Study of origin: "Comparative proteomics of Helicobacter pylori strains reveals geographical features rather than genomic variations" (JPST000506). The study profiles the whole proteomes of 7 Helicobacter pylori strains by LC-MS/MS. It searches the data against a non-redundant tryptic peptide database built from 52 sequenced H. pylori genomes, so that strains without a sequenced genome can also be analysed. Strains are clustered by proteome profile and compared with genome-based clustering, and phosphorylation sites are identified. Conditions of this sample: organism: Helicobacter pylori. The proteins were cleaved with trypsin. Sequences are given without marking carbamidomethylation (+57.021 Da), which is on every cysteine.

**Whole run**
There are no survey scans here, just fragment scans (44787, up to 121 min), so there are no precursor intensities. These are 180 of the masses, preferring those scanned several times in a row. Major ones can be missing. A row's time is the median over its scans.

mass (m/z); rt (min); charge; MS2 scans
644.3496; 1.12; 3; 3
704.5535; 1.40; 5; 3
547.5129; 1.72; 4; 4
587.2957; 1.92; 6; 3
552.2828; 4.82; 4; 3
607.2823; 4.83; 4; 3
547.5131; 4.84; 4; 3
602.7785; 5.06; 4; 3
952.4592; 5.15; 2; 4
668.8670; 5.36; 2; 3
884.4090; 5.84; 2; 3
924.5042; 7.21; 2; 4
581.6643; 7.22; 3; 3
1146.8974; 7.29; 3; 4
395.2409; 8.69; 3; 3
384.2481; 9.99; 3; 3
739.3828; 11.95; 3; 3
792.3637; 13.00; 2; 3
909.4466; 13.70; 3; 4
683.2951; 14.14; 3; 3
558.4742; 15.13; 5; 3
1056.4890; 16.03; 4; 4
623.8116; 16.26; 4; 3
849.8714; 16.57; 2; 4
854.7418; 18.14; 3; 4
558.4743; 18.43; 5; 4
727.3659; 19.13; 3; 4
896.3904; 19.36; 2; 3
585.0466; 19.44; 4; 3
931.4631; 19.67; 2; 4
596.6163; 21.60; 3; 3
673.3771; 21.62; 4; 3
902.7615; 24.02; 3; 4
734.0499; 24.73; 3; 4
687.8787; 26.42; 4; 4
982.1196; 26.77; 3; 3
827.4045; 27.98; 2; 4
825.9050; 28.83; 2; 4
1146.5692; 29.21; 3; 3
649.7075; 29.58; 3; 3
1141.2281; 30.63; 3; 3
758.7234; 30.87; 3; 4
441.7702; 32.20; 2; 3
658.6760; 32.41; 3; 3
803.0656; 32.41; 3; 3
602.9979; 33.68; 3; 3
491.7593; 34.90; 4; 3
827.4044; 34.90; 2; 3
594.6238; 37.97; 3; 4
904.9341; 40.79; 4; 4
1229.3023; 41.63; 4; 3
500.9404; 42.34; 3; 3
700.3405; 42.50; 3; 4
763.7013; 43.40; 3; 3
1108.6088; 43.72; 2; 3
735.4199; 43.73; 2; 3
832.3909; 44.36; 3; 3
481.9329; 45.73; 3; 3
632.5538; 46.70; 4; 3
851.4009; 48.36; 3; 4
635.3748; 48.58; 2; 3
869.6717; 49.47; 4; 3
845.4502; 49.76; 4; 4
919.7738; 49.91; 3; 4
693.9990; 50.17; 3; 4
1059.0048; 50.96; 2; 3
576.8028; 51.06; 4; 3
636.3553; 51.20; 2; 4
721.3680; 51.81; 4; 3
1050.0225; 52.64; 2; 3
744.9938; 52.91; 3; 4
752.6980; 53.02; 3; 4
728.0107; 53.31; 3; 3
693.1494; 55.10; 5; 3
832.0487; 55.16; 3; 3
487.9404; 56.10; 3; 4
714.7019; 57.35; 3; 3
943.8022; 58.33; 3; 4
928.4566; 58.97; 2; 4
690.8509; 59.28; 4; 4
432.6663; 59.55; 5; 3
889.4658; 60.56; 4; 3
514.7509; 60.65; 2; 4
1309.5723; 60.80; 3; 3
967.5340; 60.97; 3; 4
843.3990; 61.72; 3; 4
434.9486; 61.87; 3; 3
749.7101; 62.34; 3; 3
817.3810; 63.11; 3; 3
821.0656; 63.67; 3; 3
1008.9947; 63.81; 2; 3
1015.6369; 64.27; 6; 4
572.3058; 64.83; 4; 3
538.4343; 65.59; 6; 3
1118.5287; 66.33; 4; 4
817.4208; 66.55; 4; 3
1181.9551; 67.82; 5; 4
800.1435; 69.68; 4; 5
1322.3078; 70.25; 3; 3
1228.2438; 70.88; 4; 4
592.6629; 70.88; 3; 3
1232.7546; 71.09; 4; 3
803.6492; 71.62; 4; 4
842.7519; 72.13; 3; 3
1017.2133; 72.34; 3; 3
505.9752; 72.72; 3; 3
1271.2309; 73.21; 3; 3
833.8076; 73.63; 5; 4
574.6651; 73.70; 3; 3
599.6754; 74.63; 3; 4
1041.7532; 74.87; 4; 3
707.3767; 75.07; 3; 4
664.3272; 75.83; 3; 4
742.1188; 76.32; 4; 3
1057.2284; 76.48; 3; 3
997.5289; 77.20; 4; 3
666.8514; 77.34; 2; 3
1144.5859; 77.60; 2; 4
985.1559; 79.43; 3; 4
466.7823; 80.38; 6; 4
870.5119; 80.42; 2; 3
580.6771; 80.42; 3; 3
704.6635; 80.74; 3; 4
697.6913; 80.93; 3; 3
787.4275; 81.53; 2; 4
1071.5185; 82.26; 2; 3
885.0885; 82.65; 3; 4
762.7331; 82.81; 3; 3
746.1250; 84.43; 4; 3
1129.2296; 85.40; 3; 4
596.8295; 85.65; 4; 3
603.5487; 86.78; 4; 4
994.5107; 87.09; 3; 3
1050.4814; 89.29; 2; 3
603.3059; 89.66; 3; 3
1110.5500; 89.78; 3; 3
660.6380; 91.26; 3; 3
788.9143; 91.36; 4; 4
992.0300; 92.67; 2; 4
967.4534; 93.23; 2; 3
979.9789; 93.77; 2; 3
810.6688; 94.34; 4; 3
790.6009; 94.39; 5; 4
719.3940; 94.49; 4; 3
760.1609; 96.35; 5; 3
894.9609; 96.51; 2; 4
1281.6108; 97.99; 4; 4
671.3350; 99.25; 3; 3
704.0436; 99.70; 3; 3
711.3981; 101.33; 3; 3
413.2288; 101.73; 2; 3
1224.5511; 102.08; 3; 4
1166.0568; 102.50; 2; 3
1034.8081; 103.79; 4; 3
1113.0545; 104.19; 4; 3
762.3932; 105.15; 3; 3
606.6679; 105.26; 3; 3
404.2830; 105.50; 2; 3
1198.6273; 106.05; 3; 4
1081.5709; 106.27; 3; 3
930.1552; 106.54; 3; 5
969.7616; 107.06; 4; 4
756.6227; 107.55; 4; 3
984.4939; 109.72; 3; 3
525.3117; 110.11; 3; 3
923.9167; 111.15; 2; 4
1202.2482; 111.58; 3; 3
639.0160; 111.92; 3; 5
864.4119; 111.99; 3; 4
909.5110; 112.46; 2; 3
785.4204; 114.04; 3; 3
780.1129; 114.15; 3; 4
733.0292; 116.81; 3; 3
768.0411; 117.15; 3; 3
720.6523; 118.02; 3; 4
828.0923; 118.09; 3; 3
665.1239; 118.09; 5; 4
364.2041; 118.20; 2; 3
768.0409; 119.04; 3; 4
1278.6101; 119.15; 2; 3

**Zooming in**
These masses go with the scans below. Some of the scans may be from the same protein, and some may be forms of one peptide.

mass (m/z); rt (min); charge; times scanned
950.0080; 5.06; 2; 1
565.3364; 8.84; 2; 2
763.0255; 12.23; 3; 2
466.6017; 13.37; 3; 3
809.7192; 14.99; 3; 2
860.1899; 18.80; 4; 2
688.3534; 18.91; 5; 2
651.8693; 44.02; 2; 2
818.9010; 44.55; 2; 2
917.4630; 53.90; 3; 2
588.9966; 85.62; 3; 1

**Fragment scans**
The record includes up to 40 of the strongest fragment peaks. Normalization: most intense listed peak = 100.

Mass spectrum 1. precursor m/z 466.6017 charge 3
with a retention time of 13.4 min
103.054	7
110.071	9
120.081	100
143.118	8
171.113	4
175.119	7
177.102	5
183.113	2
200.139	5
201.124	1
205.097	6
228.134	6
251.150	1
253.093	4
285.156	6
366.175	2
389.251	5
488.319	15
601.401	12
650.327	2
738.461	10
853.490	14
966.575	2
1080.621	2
Peaks accounted for: 175.119 y(1), 389.251 y(3), 488.319 y(4), 601.401 y(5), 738.461 y(6), 853.490 y(7), 966.575 y(8), 1080.621 y(9), 205.097 b(2), 177.102 a(2), 143.118 int(GL-CO), 171.113 int(GL), 183.113 int(VT-H2O), 200.139 int(LN-CO), 201.124 int(VT), 228.134 int(LN), 251.150 int(HI), 253.093 int(DH), 285.156 int(GLN), 366.175 int(IDH), 110.071 imm(H), 120.081 imm(F)
Assignment: FGLNIDHIVTLR
Estimated probability: 99%
Protein: Pyridoxine 5'-phosphate synthase (pdxJ, A0A6F8EW83)

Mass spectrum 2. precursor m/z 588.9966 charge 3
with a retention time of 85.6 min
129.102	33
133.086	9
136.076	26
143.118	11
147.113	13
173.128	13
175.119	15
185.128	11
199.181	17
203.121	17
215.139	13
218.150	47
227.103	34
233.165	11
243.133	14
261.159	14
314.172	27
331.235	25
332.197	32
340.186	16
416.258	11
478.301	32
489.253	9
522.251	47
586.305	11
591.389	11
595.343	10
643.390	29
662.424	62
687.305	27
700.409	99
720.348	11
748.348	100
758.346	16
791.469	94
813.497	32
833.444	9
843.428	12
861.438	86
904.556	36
Peaks accounted for: 147.113 y(1), 218.150 y(2), 331.235 y(3), 478.301 y(4), 591.389 y(5), 662.424 y(6), 791.469 y(7), 904.556 y(8), 522.251 b(4), 748.348 b(6), 861.438 b(7), 129.102 y(1)-H2O, 843.428 b(7)-H2O, 720.348 a(6), 833.444 a(7), 185.128 int(AL), 227.103 int(EP), 233.165 int(LF-CO), 243.133 int(EI), 261.159 int(LF), 314.172 int(LEA), 332.197 int(ALF), 340.186 int(PEI), 136.076 imm(Y)
Assignment: KTYEPEILEALFIAK
Estimated probability: 99%
Protein: Pyridoxine 5'-phosphate synthase (pdxJ, A0A6F8EW83)
Further peaks fit a co-eluting peptide: ITYCDALIIGGGLAGLR [z=3] - 175.119 y(1), 215.139 b(2), 416.258 y(4), 643.390 y(7), 700.409 y(8), 813.497 y(9)

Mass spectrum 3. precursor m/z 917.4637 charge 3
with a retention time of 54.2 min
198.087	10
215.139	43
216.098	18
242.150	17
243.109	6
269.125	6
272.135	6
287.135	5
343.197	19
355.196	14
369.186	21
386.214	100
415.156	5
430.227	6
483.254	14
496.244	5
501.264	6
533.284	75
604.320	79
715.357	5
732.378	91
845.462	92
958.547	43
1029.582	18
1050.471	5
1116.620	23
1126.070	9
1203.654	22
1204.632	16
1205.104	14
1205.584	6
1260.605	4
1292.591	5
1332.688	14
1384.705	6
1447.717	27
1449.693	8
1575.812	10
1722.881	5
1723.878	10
Peaks accounted for: 386.214 y(3), 533.284 y(4), 604.320 y(5), 732.378 y(6), 845.462 y(7), 958.547 y(8), 1029.582 y(9), 1116.620 y(10), 1203.654 y(11), 1332.688 y(12), 1447.717 y(13), 1575.812 y(14), 1722.881 y(15), 215.139 b(2), 343.197 b(3), 430.227 b(4), 501.264 b(5), 272.135 y(2)-NH3, 369.186 y(3)-NH3, 715.357 y(6)-NH3, 483.254 b(5)-H2O, 198.087 int(QS-H2O), 216.098 int(QS), 242.150 int(LQ), 243.109 int(NQ), 269.125 int(QSA-H2O), 287.135 int(QSA), 415.156 int(NQGD), 1723.878 y(15) M+1
Assignment: TLQSALNQGDFKDESSAILQAFPNR
Estimated probability: 99%
Protein: a variant or close relative of Bifunctional enzyme IspD/IspF (ispDF, O25664)

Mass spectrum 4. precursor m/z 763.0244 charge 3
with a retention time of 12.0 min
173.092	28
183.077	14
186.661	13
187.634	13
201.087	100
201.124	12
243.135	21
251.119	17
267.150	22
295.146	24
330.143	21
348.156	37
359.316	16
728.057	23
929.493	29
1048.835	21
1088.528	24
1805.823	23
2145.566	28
Peaks accounted for: 1088.528 y(10), 201.087 b(2), 348.156 b(3), 183.077 b(2)-H2O, 330.143 b(3)-H2O, 173.092 a(2), 267.150 int(FF-CO), 295.146 int(FF)
Assignment: EAFFMGITACAGHGLNYSNVK
Estimated probability: 60%
Competing matches: another sequence or form - 40%
Protein: Pyridoxine 5'-phosphate synthase (pdxJ, A0A6F8EW83), if the peptide is right

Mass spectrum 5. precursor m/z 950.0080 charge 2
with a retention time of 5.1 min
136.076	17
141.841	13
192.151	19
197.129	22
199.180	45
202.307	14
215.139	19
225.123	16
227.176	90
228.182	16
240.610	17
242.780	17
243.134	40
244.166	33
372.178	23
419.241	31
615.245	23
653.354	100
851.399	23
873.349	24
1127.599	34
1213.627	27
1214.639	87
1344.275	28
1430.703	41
Peaks accounted for: 419.241 y(3), 653.354 y(5), 1127.599 y(9), 1214.639 y(10), 1430.703 y(12), 227.176 b(2), 199.180 a(2), 197.129 int(LT-H2O), 215.139 int(LT), 225.123 int(LE-H2O), 243.134 int(LE), 136.076 imm(Y), 228.182 b(2) M+1
Assignment: LLLETDSPYLTPHPFR
Estimated probability: 90%
Protein: Deoxyribonuclease YcfH (ycfH, A0AAD1DDE2)

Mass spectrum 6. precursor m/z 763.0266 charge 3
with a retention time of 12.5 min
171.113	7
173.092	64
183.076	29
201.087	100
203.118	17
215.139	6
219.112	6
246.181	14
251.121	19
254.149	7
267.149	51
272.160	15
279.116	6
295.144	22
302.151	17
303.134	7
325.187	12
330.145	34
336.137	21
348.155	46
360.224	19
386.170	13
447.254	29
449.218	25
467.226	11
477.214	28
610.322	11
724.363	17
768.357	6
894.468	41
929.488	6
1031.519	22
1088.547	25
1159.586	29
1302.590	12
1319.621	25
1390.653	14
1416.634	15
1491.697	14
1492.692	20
Peaks accounted for: 246.181 y(2), 360.224 y(3), 447.254 y(4), 610.322 y(5), 724.363 y(6), 894.468 y(8), 1031.519 y(9), 1088.547 y(10), 1159.586 y(11), 1319.621 y(12), 1390.653 y(13), 1491.697 y(14), 201.087 b(2), 348.155 b(3), 1302.590 y(12)-NH3, 183.076 b(2)-H2O, 330.145 b(3)-H2O, 477.214 b(4)-H2O, 173.092 a(2), 171.113 int(GI), 215.139 int(IT), 219.112 int(AF), 251.121 int(FM-CO), 254.149 int(GIT-H2O), 267.149 int(FF-CO), 272.160 int(GIT), 279.116 int(FM), 295.144 int(FF), 302.151 int(MGI), 336.137 int(FMG), 449.218 int(FMGI), 1492.692 y(14) M+1
Assignment: EAFFMGITACAGHGLNYSNVK
Estimated probability: 99%
Protein: Pyridoxine 5'-phosphate synthase (pdxJ, A0A6F8EW83)

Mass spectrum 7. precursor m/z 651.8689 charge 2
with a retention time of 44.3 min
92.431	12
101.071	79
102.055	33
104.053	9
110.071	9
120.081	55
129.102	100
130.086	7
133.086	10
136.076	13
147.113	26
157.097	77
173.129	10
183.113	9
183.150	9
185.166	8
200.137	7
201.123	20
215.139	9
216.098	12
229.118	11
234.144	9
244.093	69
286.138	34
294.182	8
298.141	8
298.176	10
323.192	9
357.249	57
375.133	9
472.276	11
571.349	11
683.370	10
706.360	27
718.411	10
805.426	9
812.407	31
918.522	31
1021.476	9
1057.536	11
Peaks accounted for: 147.113 y(1), 357.249 y(3), 472.276 y(4), 571.349 y(5), 718.411 y(6), 918.522 y(8), 157.097 b(2), 286.138 b(3), 130.086 y(1)-NH3, 129.102 a(2), 173.129 int(SL-CO), 183.113 int(SL-H2O), 201.123 int(SL), 229.118 int(VE), 102.055 imm(E), 120.081 imm(F)
Assignment: GVEVSLFVDPLK
Estimated probability: 99%
Protein: Pyridoxine 5'-phosphate synthase (pdxJ, A0A6F8EW83)

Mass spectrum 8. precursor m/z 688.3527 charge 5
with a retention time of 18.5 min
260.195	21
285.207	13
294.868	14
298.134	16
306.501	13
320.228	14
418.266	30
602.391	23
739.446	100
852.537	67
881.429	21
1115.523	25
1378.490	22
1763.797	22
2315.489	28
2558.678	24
Peaks accounted for: 260.195 y(2), 418.266 y(4), 602.391 y(6), 739.446 y(7), 852.537 y(8), 1115.523 b(20)^2+, 881.429 b(8)-NH3
Assignment: QVEFHTGVYANLHNALYSNANNQIHAISALK
Estimated probability: 60%
Competing matches: another sequence or form - 40%
Protein: Pyridoxine 5'-phosphate synthase (pdxJ, A0A6F8EW83), if the peptide is right

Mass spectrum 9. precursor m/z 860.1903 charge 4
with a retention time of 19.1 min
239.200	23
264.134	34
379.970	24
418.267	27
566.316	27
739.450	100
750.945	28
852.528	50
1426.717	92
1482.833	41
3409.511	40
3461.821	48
Peaks accounted for: 418.267 y(4), 739.450 y(7), 852.528 y(8)
Assignment: QVEFHTGVYANLHNALYSNANNQIHAISALK
Estimated probability: 60%
Competing matches: another sequence or form - 40%
Protein: Pyridoxine 5'-phosphate synthase (pdxJ, A0A6F8EW83), if the peptide is right

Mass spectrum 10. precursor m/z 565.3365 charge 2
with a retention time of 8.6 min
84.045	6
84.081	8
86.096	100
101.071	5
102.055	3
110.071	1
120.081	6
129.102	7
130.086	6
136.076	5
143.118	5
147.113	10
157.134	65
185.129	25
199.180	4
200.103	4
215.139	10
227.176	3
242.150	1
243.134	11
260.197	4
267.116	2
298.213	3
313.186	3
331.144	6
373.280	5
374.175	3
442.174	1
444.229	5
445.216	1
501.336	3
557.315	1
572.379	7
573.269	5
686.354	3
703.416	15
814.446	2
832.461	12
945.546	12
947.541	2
Peaks accounted for: 147.113 y(1), 260.197 y(2), 373.280 y(3), 501.336 y(4), 572.379 y(5), 703.416 y(6), 832.461 y(7), 945.546 y(8), 185.129 b(2), 298.213 b(3), 129.102 y(1)-H2O, 130.086 y(1)-NH3, 814.446 y(7)-H2O, 157.134 a(2), 199.180 int(IL-CO), 200.103 int(AQ), 215.139 int(LE-CO), 227.176 int(IL), 242.150 int(QL), 243.134 int(LE), 313.186 int(AQL), 331.144 int(MAQ), 374.175 int(LEM), 444.229 int(MAQL), 445.216 int(LEMA), 84.045 imm(E-H2O), 84.081 imm(K-NH3), 86.096 imm(L/I), 101.071 imm(Q), 102.055 imm(E)
Assignment: AILEMAQLIK
Estimated probability: 99%
Protein: Pyridoxine 5'-phosphate synthase (pdxJ, A0A6F8EW83)

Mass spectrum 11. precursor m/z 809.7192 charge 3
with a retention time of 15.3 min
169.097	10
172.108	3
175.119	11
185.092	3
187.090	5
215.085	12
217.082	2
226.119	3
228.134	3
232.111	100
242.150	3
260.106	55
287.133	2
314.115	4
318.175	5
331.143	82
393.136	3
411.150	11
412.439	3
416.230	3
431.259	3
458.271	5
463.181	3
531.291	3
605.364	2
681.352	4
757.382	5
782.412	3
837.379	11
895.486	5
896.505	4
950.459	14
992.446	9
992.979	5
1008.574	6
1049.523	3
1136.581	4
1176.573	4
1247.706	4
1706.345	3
Peaks accounted for: 175.119 y(1), 531.291 y(4), 757.382 y(6), 260.106 b(2), 331.143 b(3), 287.133 y(2)-NH3, 232.111 a(2), 228.134 int(LN), 242.150 int(AIG)
Assignment: CVAIGECGLDYYRLPELNER
Estimated probability: 90%
Protein: Deoxyribonuclease YcfH (ycfH, A0AAD1DDE2)

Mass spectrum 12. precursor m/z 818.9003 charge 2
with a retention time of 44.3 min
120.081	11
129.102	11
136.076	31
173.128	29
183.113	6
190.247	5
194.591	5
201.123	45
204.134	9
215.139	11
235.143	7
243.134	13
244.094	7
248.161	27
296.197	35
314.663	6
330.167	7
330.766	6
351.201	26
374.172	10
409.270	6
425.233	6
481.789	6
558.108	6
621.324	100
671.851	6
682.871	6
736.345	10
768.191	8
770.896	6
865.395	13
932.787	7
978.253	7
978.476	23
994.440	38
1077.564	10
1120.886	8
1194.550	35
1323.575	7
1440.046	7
Peaks accounted for: 248.161 y(2), 621.324 y(5), 736.345 y(6), 865.395 y(7), 994.440 y(8), 1194.550 y(10), 1323.575 y(11), 201.123 b(2), 129.102 y(1)-H2O, 183.113 b(2)-H2O, 296.197 b(3)-H2O, 425.233 b(4)-H2O, 173.128 a(2), 215.139 int(LE-CO), 243.134 int(LE), 330.167 int(SLE), 374.172 int(PFE), 120.081 imm(F)
Assignment: LSLESLEEDPFETK
Estimated probability: 99%
Protein: Bifunctional enzyme IspD/IspF (ispDF, O25664)

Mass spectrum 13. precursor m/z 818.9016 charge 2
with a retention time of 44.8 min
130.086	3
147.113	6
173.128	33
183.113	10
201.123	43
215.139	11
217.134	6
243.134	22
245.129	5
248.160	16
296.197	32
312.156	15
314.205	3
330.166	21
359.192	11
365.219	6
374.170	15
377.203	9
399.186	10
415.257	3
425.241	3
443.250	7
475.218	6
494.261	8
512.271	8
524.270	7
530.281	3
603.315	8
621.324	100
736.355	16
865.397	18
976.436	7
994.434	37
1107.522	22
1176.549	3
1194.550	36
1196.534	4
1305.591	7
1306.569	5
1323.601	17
The same precursor as scan 12. Recurring here: that scan's b(2), y(2), y(5), y(6), y(7), y(8), y(10) and y(11).
Peaks accounted for: 147.113 y(1), 248.160 y(2), 377.203 y(3), 524.270 y(4), 621.324 y(5), 736.355 y(6), 865.397 y(7), 994.434 y(8), 1107.522 y(9), 1194.550 y(10), 1323.601 y(11), 201.123 b(2), 314.205 b(3), 443.250 b(4), 530.281 b(5), 130.086 y(1)-NH3, 359.192 y(3)-H2O, 603.315 y(5)-H2O, 976.436 y(8)-H2O, 1176.549 y(10)-H2O, 1305.591 y(11)-H2O, 1306.569 y(11)-NH3, 183.113 b(2)-H2O, 296.197 b(3)-H2O, 425.241 b(4)-H2O, 512.271 b(5)-H2O, 173.128 a(2), 415.257 a(4), 215.139 int(LE-CO), 217.134 int(PF-CO), 243.134 int(LE), 245.129 int(PF), 312.156 int(SLE-H2O), 330.166 int(SLE), 374.170 int(PFE), 475.218 int(PFET)
Assignment: LSLESLEEDPFETK
Estimated probability: 99%
Protein: Bifunctional enzyme IspD/IspF (ispDF, O25664)

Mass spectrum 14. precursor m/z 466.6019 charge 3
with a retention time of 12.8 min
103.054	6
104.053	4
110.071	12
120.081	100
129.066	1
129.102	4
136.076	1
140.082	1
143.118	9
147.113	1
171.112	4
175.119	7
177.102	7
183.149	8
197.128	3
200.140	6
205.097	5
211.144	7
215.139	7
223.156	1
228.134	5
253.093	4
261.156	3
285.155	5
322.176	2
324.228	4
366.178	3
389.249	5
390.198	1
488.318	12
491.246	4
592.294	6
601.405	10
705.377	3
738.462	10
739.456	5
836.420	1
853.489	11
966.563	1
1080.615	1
Same precursor as scan 1. The peaks in common include scan 1's y(1), y(3), y(4), y(5), y(6), y(7), y(8) and y(9).
Peaks accounted for: 175.119 y(1), 389.249 y(3), 488.318 y(4), 601.405 y(5), 738.462 y(6), 853.489 y(7), 966.563 y(8), 1080.615 y(9), 205.097 b(2), 390.198 b(7)-H2O^2+, 177.102 a(2), 143.118 int(GL-CO), 171.112 int(GL), 197.128 int(TL-H2O), 200.140 int(LN-CO), 215.139 int(TL), 228.134 int(LN), 253.093 int(DH), 285.155 int(GLN), 366.178 int(IDH), 110.071 imm(H), 120.081 imm(F), 739.456 y(6) M+1
Assignment: FGLNIDHIVTLR
Estimated probability: 99%
Protein: Pyridoxine 5'-phosphate synthase (pdxJ, A0A6F8EW83)

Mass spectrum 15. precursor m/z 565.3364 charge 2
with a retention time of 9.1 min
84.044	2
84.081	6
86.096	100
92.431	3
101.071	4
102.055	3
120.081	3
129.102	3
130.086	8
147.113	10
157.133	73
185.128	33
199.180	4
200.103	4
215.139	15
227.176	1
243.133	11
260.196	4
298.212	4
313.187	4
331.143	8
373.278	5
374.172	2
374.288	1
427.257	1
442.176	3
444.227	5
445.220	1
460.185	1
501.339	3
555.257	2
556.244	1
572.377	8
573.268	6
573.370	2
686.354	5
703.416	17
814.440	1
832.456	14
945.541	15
Same precursor as scan 10. Recurring here: that scan's y(1), y(2), y(3), y(4), y(5), y(6), y(7) and y(8).
Peaks accounted for: 147.113 y(1), 260.196 y(2), 373.278 y(3), 501.339 y(4), 572.377 y(5), 703.416 y(6), 832.456 y(7), 945.541 y(8), 185.128 b(2), 298.212 b(3), 427.257 b(4), 129.102 y(1)-H2O, 130.086 y(1)-NH3, 157.133 a(2), 199.180 int(IL-CO), 200.103 int(AQ), 215.139 int(LE-CO), 227.176 int(IL), 243.133 int(LE), 313.187 int(AQL), 331.143 int(MAQ), 374.172 int(LEM), 444.227 int(MAQL), 460.185 int(EMAQ), 84.044 imm(E-H2O), 84.081 imm(K-NH3), 86.096 imm(L/I), 101.071 imm(Q), 102.055 imm(E)
Assignment: AILEMAQLIK
Estimated probability: 99%
Protein: Pyridoxine 5'-phosphate synthase (pdxJ, A0A6F8EW83)

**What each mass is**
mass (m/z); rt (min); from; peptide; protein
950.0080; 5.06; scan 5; LLLETDSPYLTPHPFR; ycfH
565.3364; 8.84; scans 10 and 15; AILEMAQLIK; pdxJ
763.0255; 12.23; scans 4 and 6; EAFFMGITACAGHGLNYSNVK; pdxJ
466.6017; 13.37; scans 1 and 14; FGLNIDHIVTLR; pdxJ
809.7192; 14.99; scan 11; CVAIGECGLDYYRLPELNER; ycfH
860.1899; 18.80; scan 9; QVEFHTGVYANLHNALYSNANNQIHAISALK (uncertain); pdxJ, if the peptide is right
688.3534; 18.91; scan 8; QVEFHTGVYANLHNALYSNANNQIHAISALK (uncertain); pdxJ, if the peptide is right
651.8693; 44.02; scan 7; GVEVSLFVDPLK; pdxJ
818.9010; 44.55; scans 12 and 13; LSLESLEEDPFETK; ispDF
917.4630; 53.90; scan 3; TLQSALNQGDFKDESSAILQAFPNR; a variant or close relative of ispDF
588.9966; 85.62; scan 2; KTYEPEILEALFIAK; pdxJ

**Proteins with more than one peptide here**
- Scans 1, 2, 6, 7, 10, 14 and 15: 5 peptides of Pyridoxine 5'-phosphate synthase (pdxJ, A0A6F8EW83). These scans cover residues 3-14, 18-32, 125-136, 203-223 and 252-261 of its 262 residues. Scans 4, 8 and 9 may belong here too.
- Scans 3, 12 and 13: 2 peptides of Bifunctional enzyme IspD/IspF (ispDF, O25664) or of its close relatives.
- Scans 5 and 11: 2 peptides of Deoxyribonuclease YcfH (ycfH, A0AAD1DDE2). These scans cover residues 84-103 and 197-212 of its 254 residues.